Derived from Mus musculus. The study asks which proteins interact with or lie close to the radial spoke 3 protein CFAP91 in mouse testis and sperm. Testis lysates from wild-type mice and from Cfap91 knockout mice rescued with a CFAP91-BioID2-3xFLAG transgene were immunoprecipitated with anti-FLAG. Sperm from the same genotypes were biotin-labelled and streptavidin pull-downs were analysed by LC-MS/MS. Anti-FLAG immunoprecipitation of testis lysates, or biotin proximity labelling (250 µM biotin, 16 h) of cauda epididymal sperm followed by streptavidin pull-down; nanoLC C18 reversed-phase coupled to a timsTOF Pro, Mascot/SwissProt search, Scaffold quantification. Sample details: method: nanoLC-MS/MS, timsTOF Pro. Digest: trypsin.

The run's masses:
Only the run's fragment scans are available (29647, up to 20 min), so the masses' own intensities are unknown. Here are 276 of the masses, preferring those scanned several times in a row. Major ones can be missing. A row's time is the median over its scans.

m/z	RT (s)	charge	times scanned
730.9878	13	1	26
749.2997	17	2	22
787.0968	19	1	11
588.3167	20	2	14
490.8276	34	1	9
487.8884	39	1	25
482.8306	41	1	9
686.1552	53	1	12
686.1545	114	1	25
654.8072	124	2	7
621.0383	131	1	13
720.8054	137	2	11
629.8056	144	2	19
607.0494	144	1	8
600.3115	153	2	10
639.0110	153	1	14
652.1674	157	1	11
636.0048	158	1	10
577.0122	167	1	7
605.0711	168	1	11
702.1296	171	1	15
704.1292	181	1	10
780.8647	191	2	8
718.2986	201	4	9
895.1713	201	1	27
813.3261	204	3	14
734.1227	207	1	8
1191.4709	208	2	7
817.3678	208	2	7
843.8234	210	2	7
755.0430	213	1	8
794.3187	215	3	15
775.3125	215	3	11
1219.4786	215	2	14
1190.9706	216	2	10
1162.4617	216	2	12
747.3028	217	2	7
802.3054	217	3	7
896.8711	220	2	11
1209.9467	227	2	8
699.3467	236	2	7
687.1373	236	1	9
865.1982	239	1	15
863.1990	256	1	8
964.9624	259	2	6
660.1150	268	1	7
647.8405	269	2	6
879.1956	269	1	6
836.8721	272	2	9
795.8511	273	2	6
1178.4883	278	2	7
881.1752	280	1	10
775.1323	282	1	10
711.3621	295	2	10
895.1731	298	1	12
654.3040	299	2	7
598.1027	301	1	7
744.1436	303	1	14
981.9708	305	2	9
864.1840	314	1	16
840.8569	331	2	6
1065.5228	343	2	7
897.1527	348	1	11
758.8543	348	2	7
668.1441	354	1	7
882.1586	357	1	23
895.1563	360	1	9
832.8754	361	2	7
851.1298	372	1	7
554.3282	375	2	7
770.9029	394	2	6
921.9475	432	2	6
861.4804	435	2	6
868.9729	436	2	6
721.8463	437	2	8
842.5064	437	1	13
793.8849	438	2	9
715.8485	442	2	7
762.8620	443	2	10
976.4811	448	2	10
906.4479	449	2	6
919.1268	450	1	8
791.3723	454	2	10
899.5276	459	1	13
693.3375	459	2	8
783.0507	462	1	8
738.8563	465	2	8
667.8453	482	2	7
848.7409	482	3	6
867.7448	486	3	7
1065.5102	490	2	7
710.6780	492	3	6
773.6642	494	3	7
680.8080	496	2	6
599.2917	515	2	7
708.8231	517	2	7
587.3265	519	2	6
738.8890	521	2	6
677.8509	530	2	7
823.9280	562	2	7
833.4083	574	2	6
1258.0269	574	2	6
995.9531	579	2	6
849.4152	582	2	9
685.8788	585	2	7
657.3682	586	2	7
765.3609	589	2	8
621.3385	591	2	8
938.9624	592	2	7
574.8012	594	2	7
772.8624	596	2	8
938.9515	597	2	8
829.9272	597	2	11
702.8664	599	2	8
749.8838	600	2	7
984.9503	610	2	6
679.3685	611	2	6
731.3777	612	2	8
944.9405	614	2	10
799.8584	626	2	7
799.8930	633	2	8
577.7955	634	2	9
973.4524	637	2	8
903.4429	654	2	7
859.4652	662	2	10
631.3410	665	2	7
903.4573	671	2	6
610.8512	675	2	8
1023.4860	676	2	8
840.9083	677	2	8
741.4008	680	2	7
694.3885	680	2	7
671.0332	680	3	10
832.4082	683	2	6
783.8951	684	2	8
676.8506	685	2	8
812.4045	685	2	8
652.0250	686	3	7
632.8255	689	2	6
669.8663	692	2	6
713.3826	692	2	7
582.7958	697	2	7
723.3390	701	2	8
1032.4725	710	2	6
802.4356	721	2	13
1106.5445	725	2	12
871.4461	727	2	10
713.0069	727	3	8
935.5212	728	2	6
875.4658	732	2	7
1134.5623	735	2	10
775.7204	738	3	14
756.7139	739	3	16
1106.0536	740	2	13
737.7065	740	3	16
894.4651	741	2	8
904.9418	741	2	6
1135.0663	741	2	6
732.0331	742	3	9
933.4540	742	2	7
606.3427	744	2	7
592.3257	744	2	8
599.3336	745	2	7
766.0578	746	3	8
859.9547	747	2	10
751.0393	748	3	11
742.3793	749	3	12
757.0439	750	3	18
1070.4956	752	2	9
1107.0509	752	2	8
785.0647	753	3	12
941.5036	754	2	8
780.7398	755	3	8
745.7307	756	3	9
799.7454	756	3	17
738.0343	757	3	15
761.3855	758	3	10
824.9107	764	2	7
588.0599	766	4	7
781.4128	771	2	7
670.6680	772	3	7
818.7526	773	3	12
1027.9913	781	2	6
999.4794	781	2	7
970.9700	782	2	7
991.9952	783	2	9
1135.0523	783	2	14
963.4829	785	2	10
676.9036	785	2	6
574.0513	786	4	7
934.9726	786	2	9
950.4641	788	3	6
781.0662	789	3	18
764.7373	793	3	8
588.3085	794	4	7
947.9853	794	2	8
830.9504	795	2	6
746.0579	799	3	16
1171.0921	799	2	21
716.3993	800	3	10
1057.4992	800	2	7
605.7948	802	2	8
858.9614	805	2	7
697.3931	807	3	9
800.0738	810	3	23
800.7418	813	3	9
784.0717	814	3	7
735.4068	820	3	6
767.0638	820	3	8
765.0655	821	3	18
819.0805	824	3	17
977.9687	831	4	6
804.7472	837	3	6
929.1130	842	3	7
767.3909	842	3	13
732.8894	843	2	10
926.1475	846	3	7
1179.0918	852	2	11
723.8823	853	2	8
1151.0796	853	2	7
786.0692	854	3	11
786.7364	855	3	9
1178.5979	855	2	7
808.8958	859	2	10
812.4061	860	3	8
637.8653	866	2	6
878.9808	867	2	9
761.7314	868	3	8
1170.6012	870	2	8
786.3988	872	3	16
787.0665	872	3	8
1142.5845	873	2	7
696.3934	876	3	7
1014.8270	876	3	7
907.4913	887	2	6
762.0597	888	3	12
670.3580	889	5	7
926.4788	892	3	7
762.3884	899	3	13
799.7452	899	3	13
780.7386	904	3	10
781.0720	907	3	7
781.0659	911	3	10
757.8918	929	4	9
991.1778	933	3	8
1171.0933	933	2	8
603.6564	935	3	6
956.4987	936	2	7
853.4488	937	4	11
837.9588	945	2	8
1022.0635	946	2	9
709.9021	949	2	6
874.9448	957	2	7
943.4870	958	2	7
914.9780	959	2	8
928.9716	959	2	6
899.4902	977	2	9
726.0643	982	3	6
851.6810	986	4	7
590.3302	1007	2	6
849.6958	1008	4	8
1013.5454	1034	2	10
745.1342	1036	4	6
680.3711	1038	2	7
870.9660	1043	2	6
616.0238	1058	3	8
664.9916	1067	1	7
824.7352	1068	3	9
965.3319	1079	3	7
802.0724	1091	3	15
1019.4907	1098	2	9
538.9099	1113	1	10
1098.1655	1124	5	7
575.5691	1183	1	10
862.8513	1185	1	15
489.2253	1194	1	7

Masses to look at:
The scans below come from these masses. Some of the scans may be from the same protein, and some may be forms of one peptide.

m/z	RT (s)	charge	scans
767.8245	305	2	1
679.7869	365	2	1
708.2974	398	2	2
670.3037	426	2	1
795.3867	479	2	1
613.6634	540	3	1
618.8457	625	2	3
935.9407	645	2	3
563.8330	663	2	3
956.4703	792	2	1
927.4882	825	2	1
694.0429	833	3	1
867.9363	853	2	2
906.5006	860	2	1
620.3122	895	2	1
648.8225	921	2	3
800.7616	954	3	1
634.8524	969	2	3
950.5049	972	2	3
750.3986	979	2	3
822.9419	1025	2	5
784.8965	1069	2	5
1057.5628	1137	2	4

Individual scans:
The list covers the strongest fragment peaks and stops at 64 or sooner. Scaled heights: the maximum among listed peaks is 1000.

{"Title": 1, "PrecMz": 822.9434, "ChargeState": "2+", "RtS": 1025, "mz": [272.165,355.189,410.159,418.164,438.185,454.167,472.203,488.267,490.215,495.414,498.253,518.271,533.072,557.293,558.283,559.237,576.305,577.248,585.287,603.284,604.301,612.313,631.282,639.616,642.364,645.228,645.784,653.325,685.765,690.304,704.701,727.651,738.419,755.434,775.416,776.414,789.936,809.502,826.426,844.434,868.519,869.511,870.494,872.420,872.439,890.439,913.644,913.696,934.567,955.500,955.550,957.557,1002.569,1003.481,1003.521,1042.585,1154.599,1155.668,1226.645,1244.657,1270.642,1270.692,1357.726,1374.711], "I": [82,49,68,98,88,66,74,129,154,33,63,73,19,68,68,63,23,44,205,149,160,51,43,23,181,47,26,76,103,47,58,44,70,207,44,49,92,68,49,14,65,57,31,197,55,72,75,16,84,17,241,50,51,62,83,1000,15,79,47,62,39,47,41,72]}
Peaks accounted for: y2 +PR = 272.165, y6 = 755.434, y7 +L = 868.519, y8 +S = 955.550, y9 +S = 1042.585, y10 +I = 1155.668, y11 +D = 1270.692, y12 +S = 1357.726, b5 = 490.215, b6 +I = 603.284, b9 +SSL = 890.439, b10 +L = 1003.521, b12 +QI = 1244.657, y6-NH3 = 738.419, b5-H2O = 472.203, b6-H2O = 585.287, b9-H2O = 872.439, b12-H2O = 1226.645
Call: SSLSDISSLLQIEPR
Match probability: 0.99
Protein: Mitochondrial import receptor subunit TOM34 (Tomm34, Q9CYG7)

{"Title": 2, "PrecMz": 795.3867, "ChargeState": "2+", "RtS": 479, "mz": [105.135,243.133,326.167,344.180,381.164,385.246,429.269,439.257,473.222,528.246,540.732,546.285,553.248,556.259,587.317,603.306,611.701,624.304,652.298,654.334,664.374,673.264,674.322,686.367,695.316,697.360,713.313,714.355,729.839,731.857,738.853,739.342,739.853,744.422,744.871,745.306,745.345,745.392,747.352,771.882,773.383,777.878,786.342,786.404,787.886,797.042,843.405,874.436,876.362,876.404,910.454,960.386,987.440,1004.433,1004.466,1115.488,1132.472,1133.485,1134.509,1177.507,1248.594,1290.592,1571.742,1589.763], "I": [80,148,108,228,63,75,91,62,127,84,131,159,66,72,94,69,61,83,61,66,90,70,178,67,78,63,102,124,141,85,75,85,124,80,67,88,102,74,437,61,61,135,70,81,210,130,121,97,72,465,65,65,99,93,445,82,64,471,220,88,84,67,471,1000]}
Peaks accounted for: y4 = 546.285, y6 +NS = 747.352, y7 +E = 876.404, y8 +Q = 1004.466, y9 +E = 1133.485, y11²⁺ +TL = 674.322, y12²⁺ +E = 738.853, b2 +LE = 243.133, b3 +T = 344.180, b6 +LEQ = 714.355, b7 +E = 843.405, y8-NH3 = 987.440, y9-H2O = 1115.488, y12-H2O²⁺ = 729.839, b3-H2O = 326.167, b4-H2O = 439.257, a6 = 686.367, parent = 1589.763, int. ETLE = 473.222
Call: LETLEQENSELER
Match probability: 0.99
Protein: Girdin (Ccdc88a, Q5SNZ0)

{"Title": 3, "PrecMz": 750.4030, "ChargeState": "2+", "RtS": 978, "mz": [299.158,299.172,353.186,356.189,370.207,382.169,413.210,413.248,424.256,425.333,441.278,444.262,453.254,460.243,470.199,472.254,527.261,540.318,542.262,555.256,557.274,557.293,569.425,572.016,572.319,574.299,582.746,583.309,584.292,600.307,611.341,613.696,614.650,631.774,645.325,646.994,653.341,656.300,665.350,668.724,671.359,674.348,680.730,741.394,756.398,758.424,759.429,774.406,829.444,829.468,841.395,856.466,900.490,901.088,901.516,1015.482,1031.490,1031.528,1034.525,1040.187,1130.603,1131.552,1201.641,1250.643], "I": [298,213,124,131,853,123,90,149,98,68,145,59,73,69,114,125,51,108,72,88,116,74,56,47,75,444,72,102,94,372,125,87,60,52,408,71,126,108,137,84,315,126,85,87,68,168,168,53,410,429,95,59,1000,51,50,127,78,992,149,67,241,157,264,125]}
Peaks accounted for: y4 = 460.243, y5 +N = 574.299, y6 +A = 645.325, y7 +L = 758.424, y8 +A = 829.444, y9 +A = 900.490, y10 +M = 1031.528, y11 +V = 1130.603, y12 +A = 1201.641, y13²⁺ +Q = 665.350, b3 +GLQ = 299.172, b4 +A = 370.207, b6 +VM = 600.307, b7 +A = 671.359, y5-NH3 = 557.274, y11-NH3²⁺ = 557.293, b4-NH3 = 353.186, b7-H2O = 653.341, a6 = 572.319, parent-H2O²⁺ = 741.394
Call: GLQAVMAALANGEVR
Match probability: 0.99
Protein: BBSome complex member BBS1 (Bbs1, Q3V3N7)

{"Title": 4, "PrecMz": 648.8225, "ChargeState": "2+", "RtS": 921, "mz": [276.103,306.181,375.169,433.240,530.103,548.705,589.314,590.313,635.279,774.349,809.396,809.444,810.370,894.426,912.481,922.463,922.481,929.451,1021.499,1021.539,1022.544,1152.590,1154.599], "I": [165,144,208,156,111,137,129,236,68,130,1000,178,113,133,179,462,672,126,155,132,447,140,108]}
Peaks accounted for: y4 = 589.314, y6 +GY = 809.396, y7 +L = 922.481, y8 +V = 1021.539, y9 +M = 1152.590, b2 +[+57.0215]-SM = 276.103, b3 +V = 375.169, b7 = 894.426
Call: [+57.0215]-SMVLGYWDIR
Match probability: 0.75
Other possibilities: SM[+57.0215]VLGYWDIR [0.05]; something else [0.20]
The peaks do not settle the modification site.
Protein: Glutathione S-transferase Mu 5 (Gstm5, P48774), if the peptide is right

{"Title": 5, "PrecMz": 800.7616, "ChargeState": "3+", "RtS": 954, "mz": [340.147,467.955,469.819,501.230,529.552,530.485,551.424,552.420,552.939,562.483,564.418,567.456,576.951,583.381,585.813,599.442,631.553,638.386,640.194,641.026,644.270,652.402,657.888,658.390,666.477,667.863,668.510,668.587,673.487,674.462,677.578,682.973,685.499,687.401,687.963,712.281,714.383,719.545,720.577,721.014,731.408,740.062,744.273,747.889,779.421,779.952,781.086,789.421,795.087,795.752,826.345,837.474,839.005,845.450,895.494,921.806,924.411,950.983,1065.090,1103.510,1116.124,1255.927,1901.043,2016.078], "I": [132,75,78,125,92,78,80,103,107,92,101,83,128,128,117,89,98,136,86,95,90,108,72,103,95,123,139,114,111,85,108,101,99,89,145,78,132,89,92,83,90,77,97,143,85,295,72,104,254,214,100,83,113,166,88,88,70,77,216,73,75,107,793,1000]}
Peaks accounted for: none
Call: not identified

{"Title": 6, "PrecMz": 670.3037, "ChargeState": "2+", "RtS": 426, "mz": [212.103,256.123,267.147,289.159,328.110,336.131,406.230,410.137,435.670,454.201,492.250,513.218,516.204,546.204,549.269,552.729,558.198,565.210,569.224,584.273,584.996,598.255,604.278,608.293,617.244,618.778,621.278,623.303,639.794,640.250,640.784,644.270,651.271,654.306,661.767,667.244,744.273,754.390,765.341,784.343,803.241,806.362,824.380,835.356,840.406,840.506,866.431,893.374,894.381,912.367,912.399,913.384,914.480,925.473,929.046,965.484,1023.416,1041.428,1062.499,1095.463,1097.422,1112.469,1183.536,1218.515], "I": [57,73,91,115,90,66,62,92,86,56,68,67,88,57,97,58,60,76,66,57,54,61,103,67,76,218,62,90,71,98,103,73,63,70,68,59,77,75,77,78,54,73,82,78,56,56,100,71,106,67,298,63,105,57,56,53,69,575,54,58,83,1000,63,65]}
Peaks accounted for: y6 = 654.306, y8 +EE = 912.399, y9 +E = 1041.428, y10 +A = 1112.469, y5-H2O = 549.269, y7-H2O = 765.341, y8-H2O = 894.381, y9-H2O = 1023.416, y10-NH3 = 1095.463, y11-H2O²⁺ = 604.278
Call: NLAEEESTFGDK
Match probability: 0.90
Protein: Dynein axonemal intermediate chain 3 (Dnai3, B2RY71)

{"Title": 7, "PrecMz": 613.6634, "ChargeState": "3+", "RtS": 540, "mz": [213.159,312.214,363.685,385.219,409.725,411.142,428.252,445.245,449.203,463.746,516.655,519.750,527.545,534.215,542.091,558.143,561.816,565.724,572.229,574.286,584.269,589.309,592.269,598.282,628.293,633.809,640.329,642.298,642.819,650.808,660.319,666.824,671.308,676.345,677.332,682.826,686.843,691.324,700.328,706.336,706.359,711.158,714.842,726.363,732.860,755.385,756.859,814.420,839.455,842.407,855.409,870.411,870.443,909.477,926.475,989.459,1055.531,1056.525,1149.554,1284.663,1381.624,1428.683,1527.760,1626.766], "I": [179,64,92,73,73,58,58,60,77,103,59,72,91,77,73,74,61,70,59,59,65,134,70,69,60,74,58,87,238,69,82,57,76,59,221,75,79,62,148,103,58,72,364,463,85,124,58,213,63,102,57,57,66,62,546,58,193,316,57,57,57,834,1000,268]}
Peaks accounted for: y3 +THK = 385.219, y5 +GF = 589.309, y6 +H = 726.363, y6²⁺ = 363.685, y7 +L = 839.455, y8 +S = 926.475, y8²⁺ = 463.746, y9 +E = 1055.531, y11²⁺ +TQ = 642.819, y13 +GS = 1428.683, y13²⁺ = 714.842, y14 +V = 1527.760, y16²⁺ +LV = 870.443, b2 +VL = 213.159, y9-NH3²⁺ = 519.750, y11-H2O²⁺ = 633.809, y12-H2O²⁺ = 677.332, y13-NH3²⁺ = 706.336, y14-H2O²⁺ = 755.385
Call: VLVVGSTQESLHGFTHK
Match probability: 0.99
Protein: BBSome complex member BBS1 (Bbs1, Q3V3N7)

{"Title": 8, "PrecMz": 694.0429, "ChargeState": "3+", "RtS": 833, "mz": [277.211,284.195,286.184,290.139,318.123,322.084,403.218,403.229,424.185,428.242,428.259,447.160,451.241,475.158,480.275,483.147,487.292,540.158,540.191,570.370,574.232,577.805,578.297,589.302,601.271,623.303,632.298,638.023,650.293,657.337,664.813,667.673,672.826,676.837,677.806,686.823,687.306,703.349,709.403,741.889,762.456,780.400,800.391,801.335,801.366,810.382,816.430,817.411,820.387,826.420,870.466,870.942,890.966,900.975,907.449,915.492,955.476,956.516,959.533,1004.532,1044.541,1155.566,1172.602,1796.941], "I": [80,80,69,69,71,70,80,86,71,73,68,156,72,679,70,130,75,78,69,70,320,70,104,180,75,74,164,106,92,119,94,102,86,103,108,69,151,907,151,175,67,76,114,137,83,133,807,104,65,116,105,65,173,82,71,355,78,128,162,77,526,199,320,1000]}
Peaks accounted for: y6 = 709.403, y8 +LH = 959.533, y8²⁺ = 480.275, y13²⁺ = 741.889, y16²⁺ +SGI = 870.466, y17 +G = 1796.941, b2 +[+57.0215]-IL = 284.195, b4 +GS = 428.242, b15²⁺ = 780.400
Call: [+57.0215]-ILGSGIYSSSVLHGMVFKK
Match probability: 0.35
Other possibilities: something else [0.65]
Protein: T-complex protein 1 subunit theta (Cct8, P42932), if the peptide is right

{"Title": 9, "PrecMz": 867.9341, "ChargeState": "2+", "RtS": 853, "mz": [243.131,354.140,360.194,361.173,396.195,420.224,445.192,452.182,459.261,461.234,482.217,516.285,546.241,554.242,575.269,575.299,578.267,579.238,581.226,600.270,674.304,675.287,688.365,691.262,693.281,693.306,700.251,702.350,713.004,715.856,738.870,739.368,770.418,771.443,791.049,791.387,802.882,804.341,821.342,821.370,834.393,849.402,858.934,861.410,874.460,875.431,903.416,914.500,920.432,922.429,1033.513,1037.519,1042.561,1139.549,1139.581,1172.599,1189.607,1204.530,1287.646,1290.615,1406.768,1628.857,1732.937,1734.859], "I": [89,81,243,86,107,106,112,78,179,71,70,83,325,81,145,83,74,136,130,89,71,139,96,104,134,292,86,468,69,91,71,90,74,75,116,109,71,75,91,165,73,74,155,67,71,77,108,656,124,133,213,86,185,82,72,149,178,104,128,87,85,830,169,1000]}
Peaks accounted for: y3 +ANR = 360.194, y4 +V = 459.261, y6 +QD = 702.350, y8 +VL = 914.500, y9 +Q = 1042.561, b2 +LE = 243.131, b4 +SD = 445.192, b5 +T = 546.241, b6 +F = 693.306, b7 +Q = 821.370, b8 +V = 920.432, b9 +L = 1033.513, y10-NH3 = 1172.599, y14-NH3²⁺ = 802.882, b6-H2O = 675.287, b7-NH3 = 804.341, b8-NH3 = 903.416, parent-H2O²⁺ = 858.934, parent = 1734.859
Call: LESDTFQVLQDVANR
Match probability: 0.99
Protein: a variant or close relative of Transketolase-like protein 2 (Tktl2, Q9D4D4)

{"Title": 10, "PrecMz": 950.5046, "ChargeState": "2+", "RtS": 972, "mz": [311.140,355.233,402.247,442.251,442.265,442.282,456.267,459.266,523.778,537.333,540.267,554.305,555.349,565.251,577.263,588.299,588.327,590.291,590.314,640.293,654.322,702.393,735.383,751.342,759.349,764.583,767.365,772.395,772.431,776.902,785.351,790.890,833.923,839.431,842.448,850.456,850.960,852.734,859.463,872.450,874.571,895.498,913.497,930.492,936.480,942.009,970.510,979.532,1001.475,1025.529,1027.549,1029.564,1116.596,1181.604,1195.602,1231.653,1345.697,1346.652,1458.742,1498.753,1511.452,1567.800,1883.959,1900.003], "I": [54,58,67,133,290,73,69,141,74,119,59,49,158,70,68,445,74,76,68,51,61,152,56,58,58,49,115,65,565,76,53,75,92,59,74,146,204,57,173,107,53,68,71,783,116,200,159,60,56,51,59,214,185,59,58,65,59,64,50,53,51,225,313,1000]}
Peaks accounted for: y3 +INR = 402.247, y4 +G = 459.266, y5 +E = 588.299, y7 +AL = 772.431, y8 +S = 859.463, y9 +A = 930.492, y10 +V = 1029.564, y11 +S = 1116.596, y13 +DN = 1345.697, y14 +I = 1458.742, y16²⁺ +LQ = 850.456, b4 = 442.265, b5 +I = 555.349, b9 = 970.510, b15 = 1498.753, y8-NH3 = 842.448, b5-H2O = 537.333, b12-H2O = 1181.604, parent-NH3²⁺ = 942.009, parent = 1900.003, int. LQI = 355.233, y16²⁺ 13C = 850.960
Call: TVLQIDNSVASALEGINR
Match probability: 0.99
Protein: Mitochondrial import receptor subunit TOM34 (Tomm34, Q9CYG7)

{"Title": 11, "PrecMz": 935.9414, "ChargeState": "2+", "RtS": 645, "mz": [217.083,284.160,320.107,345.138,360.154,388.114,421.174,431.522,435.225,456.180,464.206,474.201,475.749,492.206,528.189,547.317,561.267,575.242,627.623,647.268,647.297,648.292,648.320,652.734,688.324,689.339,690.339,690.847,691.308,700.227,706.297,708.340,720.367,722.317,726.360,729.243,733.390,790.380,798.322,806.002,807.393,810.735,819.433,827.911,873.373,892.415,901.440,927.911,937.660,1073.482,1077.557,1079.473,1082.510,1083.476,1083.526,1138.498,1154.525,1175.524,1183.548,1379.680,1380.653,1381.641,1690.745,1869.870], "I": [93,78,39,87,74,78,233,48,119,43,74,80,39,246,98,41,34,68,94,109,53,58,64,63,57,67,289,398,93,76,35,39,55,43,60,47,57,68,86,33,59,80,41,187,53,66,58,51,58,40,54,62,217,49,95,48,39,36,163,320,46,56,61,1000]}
Peaks accounted for: y7 = 733.390, y10 +FSD = 1082.510, y11 +T = 1183.548, y13 +PV = 1379.680, y13²⁺ = 690.339, y16²⁺ +FGA = 827.911, y17²⁺ +E = 892.415, b2 +SE = 217.083, b4 +FG = 421.174, b5 +A = 492.206, b7 +PV = 688.324, b11 = 1138.498, b5-H2O = 474.201, int. VTFS = 435.225, int. PVTFSD = 647.297, y13²⁺ 13C = 690.847
Call: SEFGAPVTFSDQNASSVK
Match probability: 0.90
Protein: Dynein axonemal intermediate chain 3 (Dnai3, B2RY71)

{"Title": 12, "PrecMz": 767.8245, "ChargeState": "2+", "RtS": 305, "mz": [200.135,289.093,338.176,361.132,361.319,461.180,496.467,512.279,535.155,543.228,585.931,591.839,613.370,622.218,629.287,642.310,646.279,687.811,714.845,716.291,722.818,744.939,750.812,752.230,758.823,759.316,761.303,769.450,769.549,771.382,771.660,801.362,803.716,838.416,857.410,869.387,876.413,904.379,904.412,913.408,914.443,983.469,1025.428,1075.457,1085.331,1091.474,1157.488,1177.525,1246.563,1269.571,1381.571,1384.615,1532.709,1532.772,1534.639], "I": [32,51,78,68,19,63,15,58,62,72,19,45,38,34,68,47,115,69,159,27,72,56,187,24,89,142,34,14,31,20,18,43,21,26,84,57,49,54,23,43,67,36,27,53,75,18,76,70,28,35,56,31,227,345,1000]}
Peaks accounted for: y4 = 512.279, y6 +C[+57.0215]E = 801.362, y7 +L = 914.443, y10 +ATC[+57.0215] = 1246.563, y11²⁺ +Q = 687.811, b2 +C[+57.0215]Q = 289.093, b4 +AT = 461.180, y9-H2O = 1157.488, b6-H2O = 716.291, parent-H2O²⁺ = 758.823, parent-NH3²⁺ = 759.316, parent = 1534.639
Call: C[+57.0215]QATC[+57.0215]LC[+57.0215]EDKIH
Match probability: 0.99
Protein: Cysteine-rich secretory protein 2 (Crisp2, P16563)

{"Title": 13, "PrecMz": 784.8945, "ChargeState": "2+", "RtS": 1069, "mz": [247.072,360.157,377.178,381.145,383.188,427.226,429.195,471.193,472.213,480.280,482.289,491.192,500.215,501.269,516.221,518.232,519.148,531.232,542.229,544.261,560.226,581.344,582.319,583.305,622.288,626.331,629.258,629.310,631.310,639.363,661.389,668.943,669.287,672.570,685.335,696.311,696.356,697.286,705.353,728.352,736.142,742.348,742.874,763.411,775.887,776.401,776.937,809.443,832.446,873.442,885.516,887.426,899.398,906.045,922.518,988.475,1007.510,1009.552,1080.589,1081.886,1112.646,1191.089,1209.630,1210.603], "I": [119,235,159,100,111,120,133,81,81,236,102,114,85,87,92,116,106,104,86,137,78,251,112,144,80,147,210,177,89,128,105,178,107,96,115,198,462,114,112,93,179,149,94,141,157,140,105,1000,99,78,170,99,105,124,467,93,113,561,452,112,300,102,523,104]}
Peaks accounted for: y4 = 480.280, y6 +DT = 696.356, y7 +L = 809.443, y8 +I = 922.518, y9 +S = 1009.552, y10 +A = 1080.589, y11 +E = 1209.630, b2 +DM = 247.072, b3 +L = 360.157, b8 = 873.442, b9 +D = 988.475, b4-H2O = 471.193, b5-H2O = 542.229, b6-H2O = 629.258, b7-H2O = 742.348, parent-H2O²⁺ = 775.887
Call: DMLEASILDTYLGK
Match probability: 0.99
Protein: T-complex protein 1 subunit theta (Cct8, P42932)

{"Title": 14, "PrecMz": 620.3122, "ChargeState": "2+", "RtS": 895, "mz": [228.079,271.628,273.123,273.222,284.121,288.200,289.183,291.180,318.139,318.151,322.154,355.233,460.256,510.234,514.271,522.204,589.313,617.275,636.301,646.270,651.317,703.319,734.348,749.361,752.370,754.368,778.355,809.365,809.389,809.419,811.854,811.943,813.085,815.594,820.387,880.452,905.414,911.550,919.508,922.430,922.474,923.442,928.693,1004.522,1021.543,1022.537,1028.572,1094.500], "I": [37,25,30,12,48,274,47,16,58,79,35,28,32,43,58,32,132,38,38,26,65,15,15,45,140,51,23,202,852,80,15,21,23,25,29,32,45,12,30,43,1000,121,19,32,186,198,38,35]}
Peaks accounted for: y2 +IR = 288.200, y4 +WD = 589.313, y5 +Y = 752.370, y6 +G = 809.389, y7 +L = 922.474, y8 +V = 1021.543, b3 +SMV = 318.151, b6 +LGY = 651.317, y5-H2O = 734.348, y8-NH3 = 1004.522, y8 13C = 1022.537
Call: SMVLGYWDIR
Match probability: 0.99
Protein: Glutathione S-transferase Mu 5 (Gstm5, P48774)

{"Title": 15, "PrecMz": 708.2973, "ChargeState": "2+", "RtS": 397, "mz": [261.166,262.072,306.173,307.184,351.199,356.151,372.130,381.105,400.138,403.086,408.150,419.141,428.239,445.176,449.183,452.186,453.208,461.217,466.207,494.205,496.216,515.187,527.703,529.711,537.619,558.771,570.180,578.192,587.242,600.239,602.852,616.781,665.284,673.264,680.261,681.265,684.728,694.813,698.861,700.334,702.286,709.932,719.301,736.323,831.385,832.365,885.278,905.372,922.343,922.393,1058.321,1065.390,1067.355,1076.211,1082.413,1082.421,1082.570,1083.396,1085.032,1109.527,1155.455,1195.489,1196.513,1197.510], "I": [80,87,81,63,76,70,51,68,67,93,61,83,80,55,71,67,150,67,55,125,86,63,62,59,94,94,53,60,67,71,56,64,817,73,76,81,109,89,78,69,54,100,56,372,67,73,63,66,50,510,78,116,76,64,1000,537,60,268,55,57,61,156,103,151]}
Peaks accounted for: none
Call: no peptide assigned

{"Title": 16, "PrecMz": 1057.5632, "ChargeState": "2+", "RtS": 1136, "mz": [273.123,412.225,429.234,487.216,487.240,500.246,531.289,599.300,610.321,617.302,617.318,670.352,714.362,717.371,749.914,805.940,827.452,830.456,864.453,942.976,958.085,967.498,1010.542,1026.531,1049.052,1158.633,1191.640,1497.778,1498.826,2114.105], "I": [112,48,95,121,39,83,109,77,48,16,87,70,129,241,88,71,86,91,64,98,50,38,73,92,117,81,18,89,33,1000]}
Peaks accounted for: y4 = 531.289, y5 +W = 717.371, y6 +L = 830.456, y9 +SQL = 1158.633, y12 +PIE = 1497.778, y13²⁺ +L = 805.940, b6 = 617.318, b7 +P = 714.362, b8 +I = 827.452, y2-NH3 = 273.123, b6-H2O = 599.300, parent-NH3²⁺ = 1049.052, parent = 2114.105, int. TVDL = 429.234
Call: TSTVDLPIESQLLWQLDR
Match probability: 0.90
Protein: Heat shock 70 kDa protein 4 (Hspa4, Q571M2)

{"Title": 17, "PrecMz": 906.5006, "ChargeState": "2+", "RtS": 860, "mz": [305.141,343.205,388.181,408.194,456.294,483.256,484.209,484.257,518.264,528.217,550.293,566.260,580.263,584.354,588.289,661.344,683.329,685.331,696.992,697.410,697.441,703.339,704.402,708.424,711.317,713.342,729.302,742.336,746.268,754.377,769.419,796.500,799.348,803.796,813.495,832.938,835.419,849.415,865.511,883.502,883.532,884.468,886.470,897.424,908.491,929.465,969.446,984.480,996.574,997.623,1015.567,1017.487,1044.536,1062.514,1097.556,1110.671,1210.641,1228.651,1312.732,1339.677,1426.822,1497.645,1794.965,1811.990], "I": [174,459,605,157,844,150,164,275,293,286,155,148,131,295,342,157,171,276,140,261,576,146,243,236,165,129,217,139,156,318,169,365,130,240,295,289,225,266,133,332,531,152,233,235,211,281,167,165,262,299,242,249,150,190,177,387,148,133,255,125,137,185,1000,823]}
Peaks accounted for: y3 +PAR = 343.205, y4 +L = 456.294, y5 +Q = 584.354, y6 +L = 697.441, y7 +V = 796.500, y8 +S = 883.532, y10 +NL = 1110.671, b5 = 388.181, b7 +LS = 588.289, b10 +NNL = 929.465, b13 +SVL = 1228.651, y8-H2O = 865.511, y13-NH3²⁺ = 704.402, b6-H2O = 483.256, b9-NH3 = 799.348, b12-H2O = 1097.556, b13-H2O = 1210.641, b14-NH3 = 1339.677, parent = 1811.990
Call: SSAAALSNNLSVLQLPAR
Match probability: 0.99
Protein: WD repeat-containing protein 54 (Wdr54, Q9R0D8)

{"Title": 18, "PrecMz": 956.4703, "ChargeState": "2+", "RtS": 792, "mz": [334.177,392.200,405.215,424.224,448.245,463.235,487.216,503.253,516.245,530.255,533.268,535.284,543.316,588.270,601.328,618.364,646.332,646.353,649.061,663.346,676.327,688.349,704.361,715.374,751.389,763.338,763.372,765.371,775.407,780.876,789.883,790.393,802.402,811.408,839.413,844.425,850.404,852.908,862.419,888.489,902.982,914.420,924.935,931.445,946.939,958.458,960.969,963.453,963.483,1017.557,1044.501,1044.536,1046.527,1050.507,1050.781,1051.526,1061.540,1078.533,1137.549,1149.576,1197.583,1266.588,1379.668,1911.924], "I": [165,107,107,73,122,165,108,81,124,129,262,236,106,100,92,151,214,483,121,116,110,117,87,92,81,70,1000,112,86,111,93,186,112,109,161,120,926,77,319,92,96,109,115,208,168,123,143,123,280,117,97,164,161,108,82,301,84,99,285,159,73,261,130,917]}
Peaks accounted for: y4 = 448.245, y5 +S = 535.284, y7 +PM = 763.372, y8 +S = 850.404, y9 +L = 963.483, y10 +S = 1050.507, y11 +S = 1137.549, y12 +E = 1266.588, y13 +L = 1379.668, y15²⁺ +QA = 789.883, y16²⁺ +V = 839.413, b3 +AYV = 334.177, b5 +QA = 533.268, b6 +L = 646.353, b7 +E = 775.407, b8 +S = 862.419, b11 +SLS = 1149.576, y15-H2O²⁺ = 780.876, b5-NH3 = 516.245, b8-H2O = 844.425, b9-H2O = 931.445, b10-H2O = 1044.536, parent = 1911.924
Call: AYVQALESSLSPMSTTAR
Match probability: 0.99
Protein: BBSome complex member BBS1 (Bbs1, Q3V3N7)

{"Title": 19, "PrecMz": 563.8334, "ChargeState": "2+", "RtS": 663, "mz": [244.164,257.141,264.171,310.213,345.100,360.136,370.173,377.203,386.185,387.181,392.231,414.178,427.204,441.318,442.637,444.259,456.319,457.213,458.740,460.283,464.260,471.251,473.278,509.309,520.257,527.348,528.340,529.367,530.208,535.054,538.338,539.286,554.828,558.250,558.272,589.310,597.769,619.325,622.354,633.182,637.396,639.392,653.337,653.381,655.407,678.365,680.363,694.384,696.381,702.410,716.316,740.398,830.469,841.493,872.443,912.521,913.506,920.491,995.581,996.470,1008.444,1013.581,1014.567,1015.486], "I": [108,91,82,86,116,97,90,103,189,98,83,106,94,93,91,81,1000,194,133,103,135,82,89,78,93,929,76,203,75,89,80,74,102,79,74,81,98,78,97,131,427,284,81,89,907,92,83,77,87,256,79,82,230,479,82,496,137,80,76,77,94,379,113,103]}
Peaks accounted for: y4 = 456.319, y5 +A = 527.348, y6 +Q = 655.407, y7 +W = 841.493, y8 +A = 912.521, y9 +T = 1013.581, y9-H2O = 995.581, b6-H2O = 653.337, parent-H2O²⁺ = 554.828, int. PIV = 310.213
Call: ITAWQAPIVK
Match probability: 0.99
Protein: Phosphatidylethanolamine-binding protein 4 (Pebp4, Q9D9G2)

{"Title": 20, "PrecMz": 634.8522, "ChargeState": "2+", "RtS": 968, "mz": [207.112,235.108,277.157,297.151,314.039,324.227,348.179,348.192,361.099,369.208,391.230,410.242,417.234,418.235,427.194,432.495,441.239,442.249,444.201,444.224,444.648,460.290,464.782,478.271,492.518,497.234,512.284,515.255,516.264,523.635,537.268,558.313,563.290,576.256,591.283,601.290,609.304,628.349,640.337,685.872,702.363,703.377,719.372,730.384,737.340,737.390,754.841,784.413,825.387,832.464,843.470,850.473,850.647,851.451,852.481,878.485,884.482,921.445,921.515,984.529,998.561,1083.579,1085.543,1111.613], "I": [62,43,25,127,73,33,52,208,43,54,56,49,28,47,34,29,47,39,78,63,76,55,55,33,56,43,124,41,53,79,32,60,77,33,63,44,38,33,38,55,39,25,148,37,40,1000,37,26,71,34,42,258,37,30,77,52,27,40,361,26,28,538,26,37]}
Peaks accounted for: y3 +FFK = 441.239, y4 +A = 512.284, y5 +Q = 640.337, y6 +P = 737.390, y6²⁺ = 369.208, y7 +L = 850.473, y8 +A = 921.515, b3 +ALY = 348.192, y2-NH3 = 277.157, y7-NH3²⁺ = 417.234, int. PQA = 297.151, int. PQAF = 444.224
Call: ALYALPQAFFK
Match probability: 0.99
Protein: BBSome complex member BBS1 (Bbs1, Q3V3N7)

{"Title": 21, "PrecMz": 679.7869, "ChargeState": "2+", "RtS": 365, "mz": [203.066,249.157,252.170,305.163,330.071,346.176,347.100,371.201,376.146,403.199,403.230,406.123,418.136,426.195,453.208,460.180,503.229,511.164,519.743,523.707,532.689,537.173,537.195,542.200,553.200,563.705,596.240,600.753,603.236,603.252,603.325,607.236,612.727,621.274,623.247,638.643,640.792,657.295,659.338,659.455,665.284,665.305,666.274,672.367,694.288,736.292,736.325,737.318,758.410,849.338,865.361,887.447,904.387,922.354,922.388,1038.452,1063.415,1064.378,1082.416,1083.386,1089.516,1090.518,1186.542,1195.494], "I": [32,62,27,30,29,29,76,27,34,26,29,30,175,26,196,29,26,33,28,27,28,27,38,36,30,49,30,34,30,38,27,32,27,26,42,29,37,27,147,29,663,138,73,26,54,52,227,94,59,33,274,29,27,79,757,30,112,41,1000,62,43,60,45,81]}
Peaks accounted for: y3 +YDR = 453.208, y5 +PD = 665.284, y6 +A = 736.325, y7 +E = 865.361, y8 +G = 922.388, y9 +C[+57.0215] = 1082.416, y10 +I = 1195.494, b5 = 623.247, b6 +A = 694.288, y8-H2O = 904.387, a2 = 249.157, int. C[+57.0215]GE = 347.100, int. PDY = 376.146, int. C[+57.0215]GEA = 418.136
Call: YIC[+57.0215]GEAPDYDR
Match probability: 0.99
Protein: Glutathione S-transferase Mu 5 (Gstm5, P48774)

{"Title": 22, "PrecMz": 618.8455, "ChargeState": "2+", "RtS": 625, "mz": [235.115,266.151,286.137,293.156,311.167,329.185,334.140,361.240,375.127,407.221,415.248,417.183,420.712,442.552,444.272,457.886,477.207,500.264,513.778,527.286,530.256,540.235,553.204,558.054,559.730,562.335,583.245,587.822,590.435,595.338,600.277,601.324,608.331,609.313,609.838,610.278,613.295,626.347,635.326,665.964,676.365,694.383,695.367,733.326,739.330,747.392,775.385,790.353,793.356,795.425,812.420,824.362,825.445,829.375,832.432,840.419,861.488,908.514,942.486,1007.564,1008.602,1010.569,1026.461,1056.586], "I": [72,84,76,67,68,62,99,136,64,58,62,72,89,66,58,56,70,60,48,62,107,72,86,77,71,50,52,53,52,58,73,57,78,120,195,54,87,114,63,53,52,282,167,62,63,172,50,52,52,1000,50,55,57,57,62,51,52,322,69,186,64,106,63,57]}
Peaks accounted for: y3 +TLK = 361.240, y6 +TMT = 694.383, y7 +T = 795.425, y8 +I = 908.514, y9 +V = 1007.564, b3 +QTV = 329.185, y6-H2O = 676.365, b3-H2O = 311.167, b6-H2O = 626.347, parent-H2O²⁺ = 609.838, int. TTM = 334.140
Call: QTVITTMTTLK
Match probability: 0.99
Protein: BBSome complex member BBS1 (Bbs1, Q3V3N7)

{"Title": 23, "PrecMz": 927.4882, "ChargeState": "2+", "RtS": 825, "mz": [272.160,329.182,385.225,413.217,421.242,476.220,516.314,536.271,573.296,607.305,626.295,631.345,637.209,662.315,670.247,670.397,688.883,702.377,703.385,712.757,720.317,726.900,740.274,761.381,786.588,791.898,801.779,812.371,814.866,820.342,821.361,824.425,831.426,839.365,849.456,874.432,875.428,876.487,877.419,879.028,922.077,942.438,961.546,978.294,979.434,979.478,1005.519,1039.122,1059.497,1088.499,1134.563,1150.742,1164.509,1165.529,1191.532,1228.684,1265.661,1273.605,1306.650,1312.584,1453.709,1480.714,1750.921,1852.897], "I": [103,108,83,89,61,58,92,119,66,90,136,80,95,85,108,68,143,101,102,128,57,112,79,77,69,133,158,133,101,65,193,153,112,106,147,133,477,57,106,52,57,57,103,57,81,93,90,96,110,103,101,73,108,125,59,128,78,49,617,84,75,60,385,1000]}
Peaks accounted for: y5 = 516.314, y8 +NFV = 876.487, y9 +E = 1005.519, y10 +E = 1134.563, y12 +TA = 1306.650, y14²⁺ +IY = 791.898, b3 +TAV = 272.160, y3-NH3 = 329.182, b6-H2O = 631.345, b7-H2O = 702.377, b8-H2O = 831.426
Call: TAVIYTAEENFVIGQAK
Match probability: 0.90
Protein: Transketolase-like protein 2 (Tktl2, Q9D4D4)

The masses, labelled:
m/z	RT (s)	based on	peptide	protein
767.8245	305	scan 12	C[+57.0215]QATC[+57.0215]LC[+57.0215]EDKIH	Crisp2
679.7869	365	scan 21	YIC[+57.0215]GEAPDYDR	Gstm5
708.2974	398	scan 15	unlabelled	-
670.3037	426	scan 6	NLAEEESTFGDK	Dnai3
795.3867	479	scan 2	LETLEQENSELER	Ccdc88a
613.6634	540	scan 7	VLVVGSTQESLHGFTHK	Bbs1
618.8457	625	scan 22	QTVITTMTTLK	Bbs1
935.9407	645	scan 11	SEFGAPVTFSDQNASSVK	Dnai3
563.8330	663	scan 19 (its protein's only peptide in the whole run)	ITAWQAPIVK	Pebp4 (rests on one peptide)
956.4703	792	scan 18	AYVQALESSLSPMSTTAR	Bbs1
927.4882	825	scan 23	TAVIYTAEENFVIGQAK	Tktl2
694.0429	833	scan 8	[+57.0215]-ILGSGIYSSSVLHGMVFKK (only a guess)	Cct8, if the peptide is right
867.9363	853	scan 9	LESDTFQVLQDVANR	a variant or close relative of Tktl2
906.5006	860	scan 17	SSAAALSNNLSVLQLPAR	Wdr54
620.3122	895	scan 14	SMVLGYWDIR	Gstm5
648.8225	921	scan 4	[+57.0215]-SMVLGYWDIR (uncertain)	Gstm5, if the peptide is right
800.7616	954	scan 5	unlabelled	-
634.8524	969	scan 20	ALYALPQAFFK	Bbs1
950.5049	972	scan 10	TVLQIDNSVASALEGINR	Tomm34
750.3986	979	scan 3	GLQAVMAALANGEVR	Bbs1
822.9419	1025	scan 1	SSLSDISSLLQIEPR	Tomm34
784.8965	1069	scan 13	DMLEASILDTYLGK	Cct8
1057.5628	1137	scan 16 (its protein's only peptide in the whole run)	TSTVDLPIESQLLWQLDR	Hspa4 (rests on one peptide)

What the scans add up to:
- Scans 1 and 10: 2 peptides of Mitochondrial import receptor subunit TOM34 (Tomm34, Q9CYG7). These scans cover residues 110-127 and 279-293 of its 309 residues.
- Scans 3, 7, 18, 20 and 22: 5 peptides of BBSome complex member BBS1 (Bbs1, Q3V3N7). These scans cover residues 197-207, 301-317, 342-356, 466-483 and 526-536 of its 593 residues.
- Scans 6 and 11: 2 peptides of Dynein axonemal intermediate chain 3 (Dnai3, B2RY71). These scans cover residues 193-210 and 309-320 of its 923 residues.
- Scans 9 and 23: 2 peptides of Transketolase-like protein 2 (Tktl2, Q9D4D4) or of its close relatives.
- Scans 14 and 21: 2 peptides of Glutathione S-transferase Mu 5 (Gstm5, P48774). These scans cover residues 5-14 and 36-46 of its 224 residues. Scan 4 may belong here too.